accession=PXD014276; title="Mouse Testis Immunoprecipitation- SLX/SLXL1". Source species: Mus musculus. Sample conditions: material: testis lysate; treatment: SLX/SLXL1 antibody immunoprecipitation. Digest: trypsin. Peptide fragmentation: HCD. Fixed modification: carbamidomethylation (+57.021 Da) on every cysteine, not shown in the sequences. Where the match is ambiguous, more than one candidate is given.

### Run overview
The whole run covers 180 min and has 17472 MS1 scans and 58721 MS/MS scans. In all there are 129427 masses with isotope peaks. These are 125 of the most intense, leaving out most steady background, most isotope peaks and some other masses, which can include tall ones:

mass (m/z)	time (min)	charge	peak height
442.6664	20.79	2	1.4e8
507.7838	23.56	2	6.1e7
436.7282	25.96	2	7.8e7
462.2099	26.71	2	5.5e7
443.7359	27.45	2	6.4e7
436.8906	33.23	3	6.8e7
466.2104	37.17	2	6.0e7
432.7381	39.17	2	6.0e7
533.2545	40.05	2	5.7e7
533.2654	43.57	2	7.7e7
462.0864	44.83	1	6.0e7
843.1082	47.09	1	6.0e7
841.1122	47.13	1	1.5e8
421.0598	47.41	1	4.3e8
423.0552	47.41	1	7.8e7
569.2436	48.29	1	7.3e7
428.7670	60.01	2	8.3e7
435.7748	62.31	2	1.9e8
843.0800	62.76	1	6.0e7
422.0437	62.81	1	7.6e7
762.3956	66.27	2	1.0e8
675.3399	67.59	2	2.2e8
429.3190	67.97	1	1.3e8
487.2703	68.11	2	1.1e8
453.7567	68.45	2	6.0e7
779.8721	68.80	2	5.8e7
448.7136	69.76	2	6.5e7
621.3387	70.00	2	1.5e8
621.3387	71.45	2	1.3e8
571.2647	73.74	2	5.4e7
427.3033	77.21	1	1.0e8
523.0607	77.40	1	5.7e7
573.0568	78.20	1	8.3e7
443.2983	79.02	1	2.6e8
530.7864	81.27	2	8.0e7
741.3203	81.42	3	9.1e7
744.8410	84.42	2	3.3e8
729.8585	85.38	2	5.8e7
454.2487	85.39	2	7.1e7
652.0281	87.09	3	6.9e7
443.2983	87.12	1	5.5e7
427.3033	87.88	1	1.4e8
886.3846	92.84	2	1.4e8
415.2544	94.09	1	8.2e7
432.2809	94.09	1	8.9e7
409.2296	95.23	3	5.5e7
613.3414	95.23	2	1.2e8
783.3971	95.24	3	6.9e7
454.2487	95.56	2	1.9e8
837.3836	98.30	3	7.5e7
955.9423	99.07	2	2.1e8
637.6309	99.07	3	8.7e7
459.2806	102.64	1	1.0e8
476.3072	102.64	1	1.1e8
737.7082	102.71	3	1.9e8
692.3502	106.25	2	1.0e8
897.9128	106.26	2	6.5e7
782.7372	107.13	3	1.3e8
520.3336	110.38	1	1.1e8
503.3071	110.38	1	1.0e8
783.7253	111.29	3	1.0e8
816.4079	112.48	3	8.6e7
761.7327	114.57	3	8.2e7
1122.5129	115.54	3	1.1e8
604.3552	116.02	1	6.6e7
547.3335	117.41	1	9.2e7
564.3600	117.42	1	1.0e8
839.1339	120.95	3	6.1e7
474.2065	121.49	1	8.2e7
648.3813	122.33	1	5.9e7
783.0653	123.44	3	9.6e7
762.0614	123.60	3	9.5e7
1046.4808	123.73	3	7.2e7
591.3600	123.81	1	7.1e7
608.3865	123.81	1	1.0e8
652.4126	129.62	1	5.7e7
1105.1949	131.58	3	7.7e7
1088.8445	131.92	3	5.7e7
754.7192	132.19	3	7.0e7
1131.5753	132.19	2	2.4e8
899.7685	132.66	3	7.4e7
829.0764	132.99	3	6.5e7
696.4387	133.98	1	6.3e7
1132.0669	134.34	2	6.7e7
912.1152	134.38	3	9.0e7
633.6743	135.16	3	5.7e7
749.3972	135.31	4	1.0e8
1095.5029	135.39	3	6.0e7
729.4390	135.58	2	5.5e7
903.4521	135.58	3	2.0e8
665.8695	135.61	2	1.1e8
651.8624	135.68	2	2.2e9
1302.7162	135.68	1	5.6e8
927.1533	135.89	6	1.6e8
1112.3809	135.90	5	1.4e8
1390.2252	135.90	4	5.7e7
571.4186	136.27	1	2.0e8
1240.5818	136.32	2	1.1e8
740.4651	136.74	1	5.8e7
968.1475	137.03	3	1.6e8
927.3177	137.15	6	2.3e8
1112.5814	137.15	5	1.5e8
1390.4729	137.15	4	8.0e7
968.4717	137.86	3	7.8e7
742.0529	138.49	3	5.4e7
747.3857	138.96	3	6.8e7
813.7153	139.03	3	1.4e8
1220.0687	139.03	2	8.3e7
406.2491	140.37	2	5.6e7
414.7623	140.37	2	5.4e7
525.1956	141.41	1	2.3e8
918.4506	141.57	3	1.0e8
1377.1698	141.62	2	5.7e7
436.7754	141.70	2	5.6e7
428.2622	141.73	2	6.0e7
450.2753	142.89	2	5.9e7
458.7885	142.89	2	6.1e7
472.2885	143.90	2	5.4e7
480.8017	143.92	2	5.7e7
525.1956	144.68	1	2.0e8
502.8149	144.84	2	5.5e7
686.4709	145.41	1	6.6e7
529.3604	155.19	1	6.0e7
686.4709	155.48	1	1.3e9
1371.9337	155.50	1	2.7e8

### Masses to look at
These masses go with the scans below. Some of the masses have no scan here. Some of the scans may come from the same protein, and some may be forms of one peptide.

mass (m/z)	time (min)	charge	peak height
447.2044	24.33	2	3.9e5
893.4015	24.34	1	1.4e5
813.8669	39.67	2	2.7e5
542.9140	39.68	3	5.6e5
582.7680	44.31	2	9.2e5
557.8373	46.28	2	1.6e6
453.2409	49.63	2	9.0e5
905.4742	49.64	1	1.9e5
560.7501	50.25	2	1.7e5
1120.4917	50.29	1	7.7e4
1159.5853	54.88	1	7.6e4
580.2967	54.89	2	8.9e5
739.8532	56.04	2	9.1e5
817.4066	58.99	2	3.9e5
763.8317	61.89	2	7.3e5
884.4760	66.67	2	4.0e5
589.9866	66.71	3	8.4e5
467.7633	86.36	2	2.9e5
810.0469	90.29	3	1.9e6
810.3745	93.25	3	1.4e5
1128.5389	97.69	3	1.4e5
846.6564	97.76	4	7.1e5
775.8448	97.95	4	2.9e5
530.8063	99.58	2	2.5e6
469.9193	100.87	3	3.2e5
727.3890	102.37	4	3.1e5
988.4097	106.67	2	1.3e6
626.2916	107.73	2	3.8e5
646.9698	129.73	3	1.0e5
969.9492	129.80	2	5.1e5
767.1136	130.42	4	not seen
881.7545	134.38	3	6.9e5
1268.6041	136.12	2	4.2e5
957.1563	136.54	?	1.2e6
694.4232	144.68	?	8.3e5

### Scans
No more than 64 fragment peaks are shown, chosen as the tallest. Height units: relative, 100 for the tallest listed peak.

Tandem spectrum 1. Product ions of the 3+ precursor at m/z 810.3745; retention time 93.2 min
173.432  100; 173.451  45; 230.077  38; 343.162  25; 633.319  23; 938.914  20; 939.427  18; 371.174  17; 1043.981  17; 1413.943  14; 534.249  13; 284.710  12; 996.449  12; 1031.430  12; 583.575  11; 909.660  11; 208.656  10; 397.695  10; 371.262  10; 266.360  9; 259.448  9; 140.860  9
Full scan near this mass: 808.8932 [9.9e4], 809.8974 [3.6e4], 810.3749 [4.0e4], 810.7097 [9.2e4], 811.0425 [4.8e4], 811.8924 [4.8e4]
First choice: NDIPICLSCGDEHTAIVTGNN[+0.9840]K, probability 35%; else NDIPICLSCGDEHTAIVTGN[+0.9840]NK, probability 25%; else something else, probability 40%
The site of the modification is ambiguous.
Source protein: X-linked retinitis pigmentosa GTPase regulator (Rpgr, Q9R0X5), if the peptide is right
Peak labels for the first candidate: 230.077 is b2, 343.162 is b3, 371.174 is internal-PIC, 534.249 is y5, 633.319 is y6, 938.914 is y17²⁺, 939.427 is b17-H2O²⁺, 1043.981 is y19²⁺

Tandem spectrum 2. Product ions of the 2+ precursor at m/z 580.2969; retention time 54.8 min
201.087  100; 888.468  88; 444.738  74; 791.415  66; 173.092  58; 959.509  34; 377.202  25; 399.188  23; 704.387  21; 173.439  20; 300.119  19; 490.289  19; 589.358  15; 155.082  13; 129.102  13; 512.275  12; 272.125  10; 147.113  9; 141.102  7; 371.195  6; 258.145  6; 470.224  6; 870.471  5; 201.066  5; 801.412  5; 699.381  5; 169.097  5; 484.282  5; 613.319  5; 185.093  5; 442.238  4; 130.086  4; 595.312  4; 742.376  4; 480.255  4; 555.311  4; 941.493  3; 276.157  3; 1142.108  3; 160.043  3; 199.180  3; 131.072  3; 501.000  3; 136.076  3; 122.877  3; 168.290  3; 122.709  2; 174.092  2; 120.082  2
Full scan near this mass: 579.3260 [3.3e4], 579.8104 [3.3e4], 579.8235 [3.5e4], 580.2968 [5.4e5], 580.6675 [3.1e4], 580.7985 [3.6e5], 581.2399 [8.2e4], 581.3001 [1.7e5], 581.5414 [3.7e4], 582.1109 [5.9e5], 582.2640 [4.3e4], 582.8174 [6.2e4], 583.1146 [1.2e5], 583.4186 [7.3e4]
First choice: AEAPSDVITEK, probability 99%
Source protein: X-linked retinitis pigmentosa GTPase regulator (Rpgr, Q9R0X5)
Peak labels: 129.102 is y1-H2O, 130.086 is y1-NH3, 141.102 is internal-AP-CO, 147.113 is y1, 169.097 is internal-AP, 173.092 is a2, 185.093 is internal-PS, 201.087 is b2, 258.145 is y2-H2O, 272.125 is b3, 276.157 is y2, 300.119 is internal-PSD, 377.202 is y3, 399.188 is internal-PSDV, 444.738 is y8²⁺, 480.255 is y9²⁺, 490.289 is y4, 512.275 is internal-PSDVI, 589.358 is y5, 613.319 is internal-PSDVIT, 704.387 is y6, 791.415 is y7, 888.468 is y8, 941.493 is y9-H2O, 959.509 is y9

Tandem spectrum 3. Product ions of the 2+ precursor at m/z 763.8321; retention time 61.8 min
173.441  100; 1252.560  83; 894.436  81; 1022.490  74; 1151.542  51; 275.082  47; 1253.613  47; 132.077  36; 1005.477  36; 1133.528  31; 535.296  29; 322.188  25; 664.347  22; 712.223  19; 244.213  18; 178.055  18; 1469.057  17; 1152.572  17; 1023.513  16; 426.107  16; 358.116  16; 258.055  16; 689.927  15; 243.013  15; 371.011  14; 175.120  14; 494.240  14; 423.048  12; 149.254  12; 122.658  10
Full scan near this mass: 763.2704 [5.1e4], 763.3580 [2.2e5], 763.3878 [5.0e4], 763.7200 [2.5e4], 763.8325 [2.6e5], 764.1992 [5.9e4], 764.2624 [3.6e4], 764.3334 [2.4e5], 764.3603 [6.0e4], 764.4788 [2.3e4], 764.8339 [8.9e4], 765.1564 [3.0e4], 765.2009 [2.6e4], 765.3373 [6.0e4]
First choice: NCTEQETENVFR, probability 99%
Source protein: X-linked retinitis pigmentosa GTPase regulator (Rpgr, Q9R0X5)
Peak labels: 175.120 is y1, 258.055 is b2-NH3, 275.082 is b2, 322.188 is y2, 358.116 is b3-H2O, 535.296 is y4, 664.347 is y5, 894.436 is y7, 1005.477 is y8-NH3, 1022.490 is y8, 1133.528 is y9-H2O, 1151.542 is y9

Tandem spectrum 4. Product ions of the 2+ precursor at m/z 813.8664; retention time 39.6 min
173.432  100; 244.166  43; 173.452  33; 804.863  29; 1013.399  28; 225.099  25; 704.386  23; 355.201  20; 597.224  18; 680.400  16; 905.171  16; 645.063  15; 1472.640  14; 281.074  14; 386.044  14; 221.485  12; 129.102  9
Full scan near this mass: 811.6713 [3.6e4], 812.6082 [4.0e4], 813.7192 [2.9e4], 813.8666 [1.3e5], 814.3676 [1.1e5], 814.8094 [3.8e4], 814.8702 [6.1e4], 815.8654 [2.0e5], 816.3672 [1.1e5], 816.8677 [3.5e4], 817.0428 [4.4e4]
First choice: HSEQDSAEELEQPK, probability 90%
Source protein: X-linked retinitis pigmentosa GTPase regulator (Rpgr, Q9R0X5)
Peak labels: 129.102 is y1-H2O, 225.099 is b2, 244.166 is y2, 355.201 is y3-NH3, 597.224 is b5, 804.863 is precursor-H2O²⁺, 1013.399 is b9, 1472.640 is y13-NH3

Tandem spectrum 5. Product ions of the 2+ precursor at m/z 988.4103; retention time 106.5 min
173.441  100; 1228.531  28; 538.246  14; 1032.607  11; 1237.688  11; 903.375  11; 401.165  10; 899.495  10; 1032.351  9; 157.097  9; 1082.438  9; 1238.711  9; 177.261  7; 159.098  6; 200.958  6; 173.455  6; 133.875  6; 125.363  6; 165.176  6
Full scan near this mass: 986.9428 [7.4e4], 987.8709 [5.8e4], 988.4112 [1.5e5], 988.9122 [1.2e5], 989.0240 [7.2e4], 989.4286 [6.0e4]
First choice: SPSESMEPLDSDYFEDK, probability 90%
Source protein: X-linked retinitis pigmentosa GTPase regulator (Rpgr, Q9R0X5)
Peak labels: 157.097 is a2, 401.165 is b4, 538.246 is y4, 903.375 is y7, 1228.531 is y10

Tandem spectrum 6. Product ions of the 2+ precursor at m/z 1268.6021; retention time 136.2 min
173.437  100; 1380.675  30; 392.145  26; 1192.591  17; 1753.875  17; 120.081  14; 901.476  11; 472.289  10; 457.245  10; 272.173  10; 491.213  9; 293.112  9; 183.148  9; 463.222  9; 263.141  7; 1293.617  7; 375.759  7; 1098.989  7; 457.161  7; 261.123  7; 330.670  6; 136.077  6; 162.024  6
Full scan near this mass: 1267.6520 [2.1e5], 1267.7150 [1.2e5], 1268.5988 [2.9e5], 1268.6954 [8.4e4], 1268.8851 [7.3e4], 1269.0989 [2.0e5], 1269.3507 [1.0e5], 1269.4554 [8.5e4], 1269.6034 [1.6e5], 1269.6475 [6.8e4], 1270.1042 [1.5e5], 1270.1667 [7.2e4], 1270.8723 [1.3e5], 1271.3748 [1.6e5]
First choice: FEDVYEPYISTGSFSINDLSPR, probability 90%
Source protein: X-linked retinitis pigmentosa GTPase regulator (Rpgr, Q9R0X5)
Peak labels: 120.081 is immonium F, 136.077 is immonium Y, 261.123 is internal-PY, 263.141 is internal-VY, 272.173 is y2, 293.112 is internal-YE, 392.145 is b3, 463.222 is a4, 472.289 is y4, 491.213 is b4, 901.476 is y8, 1192.591 is y11, 1380.675 is y13, 1753.875 is y16

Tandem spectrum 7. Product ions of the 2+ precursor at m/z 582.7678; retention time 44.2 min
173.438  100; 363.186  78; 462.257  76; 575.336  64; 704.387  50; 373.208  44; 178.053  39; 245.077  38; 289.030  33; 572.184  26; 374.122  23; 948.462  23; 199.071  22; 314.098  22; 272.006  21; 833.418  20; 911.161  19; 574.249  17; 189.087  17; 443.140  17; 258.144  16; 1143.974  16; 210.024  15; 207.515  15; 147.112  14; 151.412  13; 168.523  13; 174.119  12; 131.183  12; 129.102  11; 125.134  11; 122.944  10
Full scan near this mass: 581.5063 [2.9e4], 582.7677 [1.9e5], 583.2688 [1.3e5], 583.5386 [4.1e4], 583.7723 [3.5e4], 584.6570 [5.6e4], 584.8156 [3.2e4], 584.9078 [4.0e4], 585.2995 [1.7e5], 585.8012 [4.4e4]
First choice: ESDEEIVSEK, probability 99%
Source protein: X-linked retinitis pigmentosa GTPase regulator (Rpgr, Q9R0X5)
Peak labels: 129.102 is y1-H2O, 147.112 is y1, 189.087 is a2, 199.071 is b2-H2O, 245.077 is internal-DE, 258.144 is y2-H2O, 314.098 is b3-H2O, 363.186 is y3, 374.122 is internal-DEE, 443.140 is b4-H2O, 462.257 is y4, 572.184 is b5-H2O, 574.249 is precursor-NH3²⁺, 575.336 is y5, 704.387 is y6, 833.418 is y7, 948.462 is y8

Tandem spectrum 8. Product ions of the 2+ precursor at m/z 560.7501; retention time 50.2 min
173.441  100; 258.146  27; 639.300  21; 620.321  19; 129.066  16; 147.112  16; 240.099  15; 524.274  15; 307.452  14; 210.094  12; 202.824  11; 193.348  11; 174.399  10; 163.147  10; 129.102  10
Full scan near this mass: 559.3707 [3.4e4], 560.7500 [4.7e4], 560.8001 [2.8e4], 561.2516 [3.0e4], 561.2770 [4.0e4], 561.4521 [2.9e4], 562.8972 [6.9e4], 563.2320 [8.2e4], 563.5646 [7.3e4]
First choice: [-17.0265]-QQNQDTFEK, probability 99%
Source protein: X-linked retinitis pigmentosa GTPase regulator (Rpgr, Q9R0X5)
Peak labels: 129.102 is y1-H2O, 147.112 is y1, 240.099 is b2, 258.146 is y2-H2O, 524.274 is y4, 639.300 is y5

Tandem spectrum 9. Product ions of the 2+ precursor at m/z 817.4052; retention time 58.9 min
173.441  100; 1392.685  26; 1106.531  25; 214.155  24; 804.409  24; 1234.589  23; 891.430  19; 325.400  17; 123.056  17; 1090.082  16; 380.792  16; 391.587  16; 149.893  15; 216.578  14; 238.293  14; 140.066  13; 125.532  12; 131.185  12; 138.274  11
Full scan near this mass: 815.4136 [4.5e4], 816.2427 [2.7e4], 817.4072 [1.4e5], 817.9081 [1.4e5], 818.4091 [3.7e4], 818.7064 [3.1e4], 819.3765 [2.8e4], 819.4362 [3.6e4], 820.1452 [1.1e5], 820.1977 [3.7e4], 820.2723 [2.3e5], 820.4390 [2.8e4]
First choice: QLSAGANTSAALTEDGK, probability 90%
Source protein: X-linked retinitis pigmentosa GTPase regulator (Rpgr, Q9R0X5)
Peak labels: 214.155 is a2, 804.409 is y8, 1106.531 is y11, 1234.589 is y13

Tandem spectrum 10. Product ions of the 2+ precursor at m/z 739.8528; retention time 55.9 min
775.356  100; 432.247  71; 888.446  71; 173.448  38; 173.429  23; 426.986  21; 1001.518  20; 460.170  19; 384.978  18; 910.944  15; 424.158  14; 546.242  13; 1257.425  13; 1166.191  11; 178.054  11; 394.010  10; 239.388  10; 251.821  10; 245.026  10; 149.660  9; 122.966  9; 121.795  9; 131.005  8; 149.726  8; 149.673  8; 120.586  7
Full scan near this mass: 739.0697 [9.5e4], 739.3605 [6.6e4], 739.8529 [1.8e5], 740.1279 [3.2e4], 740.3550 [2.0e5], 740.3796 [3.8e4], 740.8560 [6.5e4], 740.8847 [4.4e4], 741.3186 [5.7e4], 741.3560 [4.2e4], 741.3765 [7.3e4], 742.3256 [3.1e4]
First choice: SSSSEILGGNDPTSK, probability 90%
Source protein: X-linked retinitis pigmentosa GTPase regulator (Rpgr, Q9R0X5)
Peak labels: 432.247 is y4, 460.170 is b5-H2O, 775.356 is y8, 888.446 is y9, 1001.518 is y10

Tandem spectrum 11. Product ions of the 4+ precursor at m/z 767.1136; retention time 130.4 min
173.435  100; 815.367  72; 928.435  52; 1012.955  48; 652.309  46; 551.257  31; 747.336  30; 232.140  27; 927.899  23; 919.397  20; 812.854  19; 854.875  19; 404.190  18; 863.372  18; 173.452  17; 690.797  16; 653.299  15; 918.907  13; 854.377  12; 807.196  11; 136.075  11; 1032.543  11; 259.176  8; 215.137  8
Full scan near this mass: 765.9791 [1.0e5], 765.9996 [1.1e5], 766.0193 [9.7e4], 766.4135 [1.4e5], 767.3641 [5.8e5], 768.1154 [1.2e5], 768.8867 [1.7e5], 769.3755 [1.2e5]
First choice: ICHISCGENHTALMTELGLLYTFGDGR, probability 90%
Source protein: X-linked retinitis pigmentosa GTPase regulator (Rpgr, Q9R0X5)
Peak labels: 136.075 is immonium Y, 232.140 is y2, 404.190 is y4, 551.257 is y5, 652.309 is y6, 690.797 is b12²⁺, 747.336 is b13²⁺, 812.854 is b14²⁺, 815.367 is y7, 854.377 is b15-H2O²⁺, 854.875 is b15-NH3²⁺, 863.372 is b15²⁺, 919.397 is b16-NH3²⁺, 927.899 is b16²⁺, 1012.955 is b18²⁺

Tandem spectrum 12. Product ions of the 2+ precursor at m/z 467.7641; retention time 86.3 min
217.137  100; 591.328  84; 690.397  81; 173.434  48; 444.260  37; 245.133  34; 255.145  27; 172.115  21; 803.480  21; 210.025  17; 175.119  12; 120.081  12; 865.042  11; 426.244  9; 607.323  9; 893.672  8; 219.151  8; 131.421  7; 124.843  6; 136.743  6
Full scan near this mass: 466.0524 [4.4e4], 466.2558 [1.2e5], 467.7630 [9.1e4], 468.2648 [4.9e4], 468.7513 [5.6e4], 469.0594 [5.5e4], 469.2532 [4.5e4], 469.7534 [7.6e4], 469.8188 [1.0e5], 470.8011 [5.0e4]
First choice: MLVFATPR, probability 99%
Source protein: X-linked retinitis pigmentosa GTPase regulator (Rpgr, Q9R0X5)
Peak labels: 120.081 is immonium F, 175.119 is y1, 217.137 is a2, 245.133 is b2, 255.145 is y2-NH3, 426.244 is y4-H2O, 444.260 is y4, 591.328 is y5, 690.397 is y6, 803.480 is y7

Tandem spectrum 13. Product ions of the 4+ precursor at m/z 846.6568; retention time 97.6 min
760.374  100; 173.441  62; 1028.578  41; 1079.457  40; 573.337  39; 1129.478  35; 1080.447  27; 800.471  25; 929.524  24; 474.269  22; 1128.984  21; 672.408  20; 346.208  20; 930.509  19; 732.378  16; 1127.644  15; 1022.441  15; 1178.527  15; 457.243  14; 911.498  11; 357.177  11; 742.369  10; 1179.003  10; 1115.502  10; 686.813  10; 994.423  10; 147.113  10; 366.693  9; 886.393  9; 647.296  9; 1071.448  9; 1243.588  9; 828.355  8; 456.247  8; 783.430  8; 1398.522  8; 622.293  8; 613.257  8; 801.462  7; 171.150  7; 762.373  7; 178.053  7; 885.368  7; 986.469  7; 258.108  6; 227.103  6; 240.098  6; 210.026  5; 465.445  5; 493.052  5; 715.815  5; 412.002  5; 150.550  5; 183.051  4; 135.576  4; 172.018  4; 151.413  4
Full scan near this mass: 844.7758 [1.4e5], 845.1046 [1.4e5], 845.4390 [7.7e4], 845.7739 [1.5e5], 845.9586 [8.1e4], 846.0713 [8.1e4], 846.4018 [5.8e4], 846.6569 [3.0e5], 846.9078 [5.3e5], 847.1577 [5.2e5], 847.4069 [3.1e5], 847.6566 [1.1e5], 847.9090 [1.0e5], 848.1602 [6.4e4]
First choice: HDHLSGIPEEQEGPEDSEGNVVVEQVVQAQK, probability 99%
Source protein: X-linked retinitis pigmentosa GTPase regulator (Rpgr, Q9R0X5)
Peak labels: 147.113 is y1, 227.103 is internal-PE, 240.098 is internal-EQ-H2O, 258.108 is internal-EQ, 346.208 is y3, 357.177 is internal-VEQ, 456.247 is y8-H2O²⁺, 457.243 is y4-NH3, 474.269 is y4, 573.337 is y5, 622.293 is b11²⁺, 647.296 is b6, 672.408 is y6, 686.813 is b12²⁺, 732.378 is a7, 742.369 is b7-H2O, 760.374 is b7, 783.430 is y7-NH3, 800.471 is y7, 828.355 is b15²⁺, 911.498 is y8-H2O, 986.469 is b9, 1022.441 is b19²⁺, 1028.578 is y9, 1079.457 is b20²⁺, 1115.502 is b10, 1127.644 is y10, 1128.984 is b21²⁺, 1129.478 is b21²⁺ 13C, 1178.527 is b22²⁺, 1243.588 is b11

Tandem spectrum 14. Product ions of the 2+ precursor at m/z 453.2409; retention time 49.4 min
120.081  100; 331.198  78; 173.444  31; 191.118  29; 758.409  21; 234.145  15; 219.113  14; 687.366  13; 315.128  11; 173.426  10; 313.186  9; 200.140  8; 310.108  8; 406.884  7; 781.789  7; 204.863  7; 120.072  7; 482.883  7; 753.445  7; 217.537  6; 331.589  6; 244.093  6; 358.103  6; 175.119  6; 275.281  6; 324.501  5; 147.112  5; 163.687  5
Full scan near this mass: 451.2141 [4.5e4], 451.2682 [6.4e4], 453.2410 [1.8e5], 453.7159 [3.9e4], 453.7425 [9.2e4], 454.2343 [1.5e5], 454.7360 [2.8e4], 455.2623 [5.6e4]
First choice: FAENIPSK, probability 99%
Source protein: X-linked retinitis pigmentosa GTPase regulator (Rpgr, Q9R0X5)
Peak labels: 120.081 is immonium F, 147.112 is y1, 191.118 is a2, 219.113 is b2, 234.145 is y2, 244.093 is internal-EN, 313.186 is y3-H2O, 315.128 is internal-AEN, 331.198 is y3, 687.366 is y6, 758.409 is y7

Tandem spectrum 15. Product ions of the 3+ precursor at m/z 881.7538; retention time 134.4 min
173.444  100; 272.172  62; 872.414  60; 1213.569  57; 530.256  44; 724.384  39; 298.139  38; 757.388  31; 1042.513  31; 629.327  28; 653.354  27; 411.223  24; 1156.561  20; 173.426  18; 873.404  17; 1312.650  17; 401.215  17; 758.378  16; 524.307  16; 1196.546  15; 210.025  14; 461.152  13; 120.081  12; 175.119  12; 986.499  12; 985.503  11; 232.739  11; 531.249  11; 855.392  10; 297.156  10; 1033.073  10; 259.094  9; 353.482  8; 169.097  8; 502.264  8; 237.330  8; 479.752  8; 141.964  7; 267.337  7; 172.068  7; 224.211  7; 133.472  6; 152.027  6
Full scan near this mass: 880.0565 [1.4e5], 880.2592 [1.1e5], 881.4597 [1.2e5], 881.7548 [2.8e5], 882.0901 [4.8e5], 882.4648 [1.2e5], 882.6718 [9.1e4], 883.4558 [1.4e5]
First choice: PAEILEAFSDEEVGNGLDQVEEPR, probability 99%
Source protein: X-linked retinitis pigmentosa GTPase regulator (Rpgr, Q9R0X5)
Peak labels: 120.081 is immonium F, 169.097 is b2, 175.119 is y1, 259.094 is internal-EE, 272.172 is y2, 298.139 is b3, 401.215 is y3, 411.223 is b4, 461.152 is internal-SDEE, 524.307 is b5, 530.256 is y4, 629.327 is y5, 653.354 is b6, 724.384 is b7, 757.388 is y6, 855.392 is y7-NH3, 872.414 is y7, 985.503 is y8, 986.499 is y8 13C, 1042.513 is y9, 1156.561 is y10, 1196.546 is y11-NH3, 1213.569 is y11, 1312.650 is y12

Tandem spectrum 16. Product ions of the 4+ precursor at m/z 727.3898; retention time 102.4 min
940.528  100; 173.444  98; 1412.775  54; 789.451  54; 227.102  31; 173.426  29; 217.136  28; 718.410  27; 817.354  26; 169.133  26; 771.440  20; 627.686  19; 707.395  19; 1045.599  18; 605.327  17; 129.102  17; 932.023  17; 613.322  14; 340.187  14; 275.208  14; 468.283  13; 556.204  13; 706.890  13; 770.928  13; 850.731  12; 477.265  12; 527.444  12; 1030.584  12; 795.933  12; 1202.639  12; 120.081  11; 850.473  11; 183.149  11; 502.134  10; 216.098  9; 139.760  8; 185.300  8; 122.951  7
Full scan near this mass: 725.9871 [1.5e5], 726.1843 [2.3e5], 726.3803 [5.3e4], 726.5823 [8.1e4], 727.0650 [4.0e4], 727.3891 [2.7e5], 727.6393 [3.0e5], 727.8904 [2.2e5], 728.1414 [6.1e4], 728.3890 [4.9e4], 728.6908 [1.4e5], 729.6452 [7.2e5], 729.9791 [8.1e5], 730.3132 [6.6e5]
First choice: LMQNTNDPLPEIKPIGDQIALQSDKK, probability 90%
Source protein: X-linked retinitis pigmentosa GTPase regulator (Rpgr, Q9R0X5)
Peak labels: 129.102 is y1-H2O, 216.098 is internal-NT, 217.136 is a2, 227.102 is internal-PE, 275.208 is y2, 340.187 is internal-LPE, 468.283 is internal-PEIK, 477.265 is y4, 605.327 is y5, 706.890 is y13²⁺, 707.395 is y13²⁺ 13C, 718.410 is y6, 771.440 is y7-H2O, 789.451 is y7, 817.354 is b7, 932.023 is y17-NH3²⁺, 940.528 is y17²⁺, 1030.584 is y9, 1045.599 is y19²⁺, 1202.639 is y11, 1412.775 is y13

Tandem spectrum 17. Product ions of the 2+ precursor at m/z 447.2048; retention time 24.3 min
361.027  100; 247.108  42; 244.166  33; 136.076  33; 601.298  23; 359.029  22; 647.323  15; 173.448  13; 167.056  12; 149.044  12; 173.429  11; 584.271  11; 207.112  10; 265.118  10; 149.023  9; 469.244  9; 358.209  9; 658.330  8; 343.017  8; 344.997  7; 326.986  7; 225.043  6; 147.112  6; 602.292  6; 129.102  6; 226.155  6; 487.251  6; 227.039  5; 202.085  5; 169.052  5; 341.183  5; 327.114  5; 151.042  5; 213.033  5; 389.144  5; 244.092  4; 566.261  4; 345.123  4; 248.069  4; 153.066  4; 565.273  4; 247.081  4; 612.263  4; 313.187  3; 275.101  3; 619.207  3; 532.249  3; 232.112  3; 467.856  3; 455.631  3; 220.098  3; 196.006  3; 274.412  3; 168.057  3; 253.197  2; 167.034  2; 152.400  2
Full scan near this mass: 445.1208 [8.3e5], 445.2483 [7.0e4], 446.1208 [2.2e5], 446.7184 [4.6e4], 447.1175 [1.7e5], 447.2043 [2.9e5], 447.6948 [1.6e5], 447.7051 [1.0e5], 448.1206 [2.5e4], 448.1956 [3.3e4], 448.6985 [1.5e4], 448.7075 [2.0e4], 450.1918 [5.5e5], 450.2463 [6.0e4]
First choice: EYNENPK, probability 99%
Source protein: X-linked retinitis pigmentosa GTPase regulator (Rpgr, Q9R0X5)
Peak labels: 129.102 is y1-H2O, 136.076 is immonium Y, 147.112 is y1, 226.155 is y2-H2O, 244.166 is y2, 265.118 is a2, 275.101 is b2-H2O, 341.183 is y3-NH3, 358.209 is y3, 389.144 is b3-H2O, 469.244 is y4-H2O, 487.251 is y4, 584.271 is y5-NH3, 601.298 is y5

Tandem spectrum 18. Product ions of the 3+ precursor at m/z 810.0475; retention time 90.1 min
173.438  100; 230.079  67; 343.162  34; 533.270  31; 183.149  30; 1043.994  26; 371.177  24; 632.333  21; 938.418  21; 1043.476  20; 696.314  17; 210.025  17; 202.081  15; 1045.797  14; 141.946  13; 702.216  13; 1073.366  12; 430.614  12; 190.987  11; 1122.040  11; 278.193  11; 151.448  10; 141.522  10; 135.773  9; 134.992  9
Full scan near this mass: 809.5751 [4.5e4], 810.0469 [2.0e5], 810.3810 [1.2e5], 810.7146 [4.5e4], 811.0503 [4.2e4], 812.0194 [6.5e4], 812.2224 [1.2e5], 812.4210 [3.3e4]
First choice: NDIPICLSCGDEHTAIVTGNNK, probability 60%; else something else, probability 40%
Source protein: X-linked retinitis pigmentosa GTPase regulator (Rpgr, Q9R0X5), if the peptide is right
Peak labels: 202.081 is a2, 230.079 is b2, 343.162 is b3, 371.177 is internal-PIC, 533.270 is y5, 632.333 is y6, 696.314 is b6-NH3, 938.418 is y17²⁺, 1043.476 is y19²⁺

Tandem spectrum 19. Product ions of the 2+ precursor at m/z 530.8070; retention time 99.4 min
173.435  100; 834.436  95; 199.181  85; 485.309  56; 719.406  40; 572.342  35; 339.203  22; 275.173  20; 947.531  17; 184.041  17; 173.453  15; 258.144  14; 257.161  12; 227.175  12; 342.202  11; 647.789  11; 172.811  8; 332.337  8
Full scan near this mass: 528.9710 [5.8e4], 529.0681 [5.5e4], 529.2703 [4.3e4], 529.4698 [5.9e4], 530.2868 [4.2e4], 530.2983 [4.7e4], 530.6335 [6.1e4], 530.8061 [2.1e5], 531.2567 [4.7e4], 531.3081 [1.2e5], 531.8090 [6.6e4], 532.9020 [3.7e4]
First choice: LLDFSPIQK, probability 99%
Source protein: X-linked retinitis pigmentosa GTPase regulator (Rpgr, Q9R0X5)
Peak labels: 199.181 is a2, 227.175 is b2, 257.161 is y2-H2O, 258.144 is y2-NH3, 275.173 is y2, 339.203 is internal-PIQ, 342.202 is b3, 485.309 is y4, 572.342 is y5, 719.406 is y6, 834.436 is y7, 947.531 is y8

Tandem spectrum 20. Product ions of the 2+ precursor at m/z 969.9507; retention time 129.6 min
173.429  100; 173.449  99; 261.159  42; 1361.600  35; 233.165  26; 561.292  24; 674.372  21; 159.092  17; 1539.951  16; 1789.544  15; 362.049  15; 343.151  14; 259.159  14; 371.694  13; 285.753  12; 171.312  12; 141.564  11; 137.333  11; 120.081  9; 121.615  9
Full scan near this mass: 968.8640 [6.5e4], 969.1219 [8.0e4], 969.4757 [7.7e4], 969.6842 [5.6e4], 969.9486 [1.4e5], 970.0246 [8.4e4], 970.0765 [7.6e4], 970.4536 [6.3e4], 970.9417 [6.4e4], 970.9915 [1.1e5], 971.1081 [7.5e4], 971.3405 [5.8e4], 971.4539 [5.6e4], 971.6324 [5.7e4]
First choice: LFMWGDNSEGQIGLEDK, probability 90%
Source protein: X-linked retinitis pigmentosa GTPase regulator (Rpgr, Q9R0X5)
Peak labels: 120.081 is immonium F, 159.092 is immonium W, 233.165 is a2, 261.159 is b2, 561.292 is y5, 674.372 is y6, 1361.600 is y13

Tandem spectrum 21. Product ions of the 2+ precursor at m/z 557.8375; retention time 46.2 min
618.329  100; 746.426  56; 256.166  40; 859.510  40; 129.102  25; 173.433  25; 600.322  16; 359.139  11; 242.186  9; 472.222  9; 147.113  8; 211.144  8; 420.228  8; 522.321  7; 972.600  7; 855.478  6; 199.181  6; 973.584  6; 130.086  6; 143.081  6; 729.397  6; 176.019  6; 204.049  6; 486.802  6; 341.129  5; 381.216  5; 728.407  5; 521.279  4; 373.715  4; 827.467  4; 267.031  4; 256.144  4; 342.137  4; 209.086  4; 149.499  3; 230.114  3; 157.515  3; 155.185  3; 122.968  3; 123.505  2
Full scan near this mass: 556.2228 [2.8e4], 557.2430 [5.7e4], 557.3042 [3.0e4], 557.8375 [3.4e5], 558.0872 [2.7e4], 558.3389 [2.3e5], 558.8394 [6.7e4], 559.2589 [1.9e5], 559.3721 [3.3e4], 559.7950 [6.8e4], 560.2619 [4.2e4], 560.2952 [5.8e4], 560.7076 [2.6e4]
First choice: AAIIKPTCIK, probability 99%
Source protein: X-linked retinitis pigmentosa GTPase regulator (Rpgr, Q9R0X5)
Peak labels: 129.102 is y1-H2O, 130.086 is y1-NH3, 143.081 is b2, 147.113 is y1, 242.186 is y2-H2O, 256.166 is b3, 341.129 is internal-PTC-H2O, 359.139 is internal-PTC, 373.715 is y6²⁺, 420.228 is y3, 472.222 is internal-PTCI, 486.802 is y8²⁺, 521.279 is y4, 522.321 is y9²⁺, 600.322 is y5-H2O, 618.329 is y5, 728.407 is y6-H2O, 729.397 is y6-NH3, 746.426 is y6, 855.478 is b8, 859.510 is y7, 972.600 is y8

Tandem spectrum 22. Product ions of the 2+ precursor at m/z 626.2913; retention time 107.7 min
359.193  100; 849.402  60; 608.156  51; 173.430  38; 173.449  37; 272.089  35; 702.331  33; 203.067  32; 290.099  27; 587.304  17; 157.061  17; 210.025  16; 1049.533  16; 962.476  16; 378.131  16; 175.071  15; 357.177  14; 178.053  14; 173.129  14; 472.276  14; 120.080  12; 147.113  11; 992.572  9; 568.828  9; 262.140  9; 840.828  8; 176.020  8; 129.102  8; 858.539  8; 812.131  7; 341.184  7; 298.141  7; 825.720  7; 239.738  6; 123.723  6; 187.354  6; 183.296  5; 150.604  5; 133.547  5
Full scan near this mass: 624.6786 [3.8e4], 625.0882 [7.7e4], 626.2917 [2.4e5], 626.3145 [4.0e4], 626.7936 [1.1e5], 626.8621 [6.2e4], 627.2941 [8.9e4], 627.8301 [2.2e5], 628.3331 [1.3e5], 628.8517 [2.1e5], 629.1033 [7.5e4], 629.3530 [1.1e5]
First choice: SDSLFDDLPDK, probability 99%
Source protein: X-linked retinitis pigmentosa GTPase regulator (Rpgr, Q9R0X5)
Peak labels: 120.080 is immonium F, 129.102 is y1-H2O, 147.113 is y1, 175.071 is a2, 203.067 is b2, 262.140 is y2, 272.089 is b3-H2O, 290.099 is b3, 341.184 is y3-H2O, 359.193 is y3, 378.131 is internal-FDD, 472.276 is y4, 587.304 is y5, 702.331 is y6, 849.402 is y7, 962.476 is y8

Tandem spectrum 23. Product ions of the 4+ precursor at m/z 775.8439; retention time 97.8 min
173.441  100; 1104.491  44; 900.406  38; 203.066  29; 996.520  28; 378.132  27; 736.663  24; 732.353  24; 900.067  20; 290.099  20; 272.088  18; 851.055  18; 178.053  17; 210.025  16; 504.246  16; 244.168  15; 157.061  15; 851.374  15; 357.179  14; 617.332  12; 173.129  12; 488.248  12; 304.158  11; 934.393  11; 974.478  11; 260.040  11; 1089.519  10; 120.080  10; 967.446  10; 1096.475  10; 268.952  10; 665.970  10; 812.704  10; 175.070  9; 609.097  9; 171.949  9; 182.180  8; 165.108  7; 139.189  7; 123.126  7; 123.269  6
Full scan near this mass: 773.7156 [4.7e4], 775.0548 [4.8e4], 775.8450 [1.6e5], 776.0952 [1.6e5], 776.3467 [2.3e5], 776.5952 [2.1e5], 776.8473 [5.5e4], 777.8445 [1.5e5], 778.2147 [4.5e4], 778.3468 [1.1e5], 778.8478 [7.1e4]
First choice: SDSLFDDLPDKTMNSESEDNKDIAEER, probability 99%
Source protein: X-linked retinitis pigmentosa GTPase regulator (Rpgr, Q9R0X5)
Peak labels: 120.080 is immonium F, 175.070 is a2, 203.066 is b2, 272.088 is b3-H2O, 290.099 is b3, 304.158 is y2, 378.132 is internal-FDD, 504.246 is y4, 617.332 is y5, 665.970 is y17³⁺, 732.353 is y6, 736.663 is y19³⁺, 812.704 is y21³⁺, 851.055 is y22³⁺, 900.067 is y23³⁺, 900.406 is y23³⁺ 13C, 934.393 is y16²⁺, 974.478 is y8, 1089.519 is y9, 1104.491 is y19²⁺

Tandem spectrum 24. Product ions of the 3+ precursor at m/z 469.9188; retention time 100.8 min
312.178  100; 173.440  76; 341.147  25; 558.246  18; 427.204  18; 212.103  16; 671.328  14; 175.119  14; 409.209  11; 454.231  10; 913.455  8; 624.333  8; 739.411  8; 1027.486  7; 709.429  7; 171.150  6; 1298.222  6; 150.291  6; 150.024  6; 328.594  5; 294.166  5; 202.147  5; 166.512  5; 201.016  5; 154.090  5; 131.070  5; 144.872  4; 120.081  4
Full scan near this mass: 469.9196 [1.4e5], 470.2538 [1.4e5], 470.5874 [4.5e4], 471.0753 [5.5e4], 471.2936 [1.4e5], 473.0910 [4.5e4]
First choice: LGLPNELLMN[+0.9840]HR, probability 99%
Source protein: X-linked retinitis pigmentosa GTPase regulator (Rpgr, Q9R0X5)
Peak labels: 175.119 is y1, 212.103 is internal-PN, 294.166 is y2-H2O, 312.178 is y2, 341.147 is internal-PNE, 427.204 is y3, 454.231 is internal-LPNE, 558.246 is y4, 624.333 is b6, 671.328 is y5, 913.455 is y7

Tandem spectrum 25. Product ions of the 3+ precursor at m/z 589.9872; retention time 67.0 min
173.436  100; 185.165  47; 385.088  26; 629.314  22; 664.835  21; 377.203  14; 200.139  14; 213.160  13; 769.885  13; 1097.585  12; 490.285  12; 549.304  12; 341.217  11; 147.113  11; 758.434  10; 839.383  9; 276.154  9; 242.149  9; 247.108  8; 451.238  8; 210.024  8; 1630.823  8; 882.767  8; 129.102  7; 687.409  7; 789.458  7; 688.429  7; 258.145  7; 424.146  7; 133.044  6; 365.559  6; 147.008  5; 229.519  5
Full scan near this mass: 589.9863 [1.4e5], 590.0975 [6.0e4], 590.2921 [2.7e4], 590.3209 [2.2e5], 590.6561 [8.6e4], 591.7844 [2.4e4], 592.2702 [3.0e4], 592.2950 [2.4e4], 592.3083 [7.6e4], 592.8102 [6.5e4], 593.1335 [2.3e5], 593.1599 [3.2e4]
First choice: VIQVACGGGHTVVLTEK, probability 99%
Source protein: X-linked retinitis pigmentosa GTPase regulator (Rpgr, Q9R0X5)
Peak labels: 129.102 is y1-H2O, 133.044 is immonium C(cam), 147.113 is y1, 185.165 is a2, 213.160 is b2, 242.149 is internal-IQ, 258.145 is y2-H2O, 276.154 is y2, 341.217 is b3, 377.203 is y3, 490.285 is y4, 549.304 is y11²⁺, 629.314 is y12²⁺, 664.835 is y13²⁺, 688.429 is y6, 769.885 is y15-NH3²⁺, 789.458 is y7, 1097.585 is y11

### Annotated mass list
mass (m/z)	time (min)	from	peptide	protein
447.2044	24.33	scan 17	EYNENPK	Rpgr
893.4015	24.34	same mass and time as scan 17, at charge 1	EYNENPK	Rpgr
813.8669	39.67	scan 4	HSEQDSAEELEQPK	Rpgr
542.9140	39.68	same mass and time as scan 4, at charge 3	HSEQDSAEELEQPK	Rpgr
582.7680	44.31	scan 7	ESDEEIVSEK	Rpgr
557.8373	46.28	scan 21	AAIIKPTCIK	Rpgr
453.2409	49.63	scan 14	FAENIPSK	Rpgr
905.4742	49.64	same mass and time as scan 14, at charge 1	FAENIPSK	Rpgr
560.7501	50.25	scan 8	[-17.0265]-QQNQDTFEK	Rpgr
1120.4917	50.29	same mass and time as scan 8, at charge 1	[-17.0265]-QQNQDTFEK	Rpgr
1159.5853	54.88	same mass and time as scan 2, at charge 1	AEAPSDVITEK	Rpgr
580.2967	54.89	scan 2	AEAPSDVITEK	Rpgr
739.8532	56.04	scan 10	SSSSEILGGNDPTSK	Rpgr
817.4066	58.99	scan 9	QLSAGANTSAALTEDGK	Rpgr
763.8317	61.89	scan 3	NCTEQETENVFR	Rpgr
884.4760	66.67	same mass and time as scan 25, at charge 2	VIQVACGGGHTVVLTEK	Rpgr
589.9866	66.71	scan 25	VIQVACGGGHTVVLTEK	Rpgr
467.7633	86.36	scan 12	MLVFATPR	Rpgr
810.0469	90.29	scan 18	NDIPICLSCGDEHTAIVTGNNK (uncertain)	Rpgr, if the peptide is right
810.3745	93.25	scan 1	NDIPICLSCGDEHTAIVTGNN[+0.9840]K (only a guess)	Rpgr, if the peptide is right
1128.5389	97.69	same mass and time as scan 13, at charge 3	HDHLSGIPEEQEGPEDSEGNVVVEQVVQAQK	Rpgr
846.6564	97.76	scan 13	HDHLSGIPEEQEGPEDSEGNVVVEQVVQAQK	Rpgr
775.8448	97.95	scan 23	SDSLFDDLPDKTMNSESEDNKDIAEER	Rpgr
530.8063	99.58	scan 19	LLDFSPIQK	Rpgr
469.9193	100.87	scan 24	LGLPNELLMN[+0.9840]HR	Rpgr
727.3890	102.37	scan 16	LMQNTNDPLPEIKPIGDQIALQSDKK	Rpgr
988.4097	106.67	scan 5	SPSESMEPLDSDYFEDK	Rpgr
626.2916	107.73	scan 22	SDSLFDDLPDK	Rpgr
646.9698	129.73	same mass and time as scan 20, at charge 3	LFMWGDNSEGQIGLEDK	Rpgr
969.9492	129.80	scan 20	LFMWGDNSEGQIGLEDK	Rpgr
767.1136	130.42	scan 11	ICHISCGENHTALMTELGLLYTFGDGR	Rpgr
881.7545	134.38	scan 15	PAEILEAFSDEEVGNGLDQVEEPR	Rpgr
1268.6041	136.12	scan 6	FEDVYEPYISTGSFSINDLSPR	Rpgr
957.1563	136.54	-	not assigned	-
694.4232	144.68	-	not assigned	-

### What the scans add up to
- Scans 2, 3, 4, 5, 6, 7, 8, 9, 10, 11, 12, 13, 14, 15, 16, 17, 19, 20, 21, 22, 23, 24 and 25: 23 peptides of X-linked retinitis pigmentosa GTPase regulator (Rpgr, Q9R0X5). These scans cover residues 22-29, 73-82, 144-177, 222-233, 245-261, 297-323, 361-368, 377-398, 459-475, 514-531, 572-595, 611-620, 642-668, 696-709, 739-750, 762-792, 806-816, 897-903, 912-926 and 947-972 of its 1001 residues. Scans 1 and 18 may belong here too.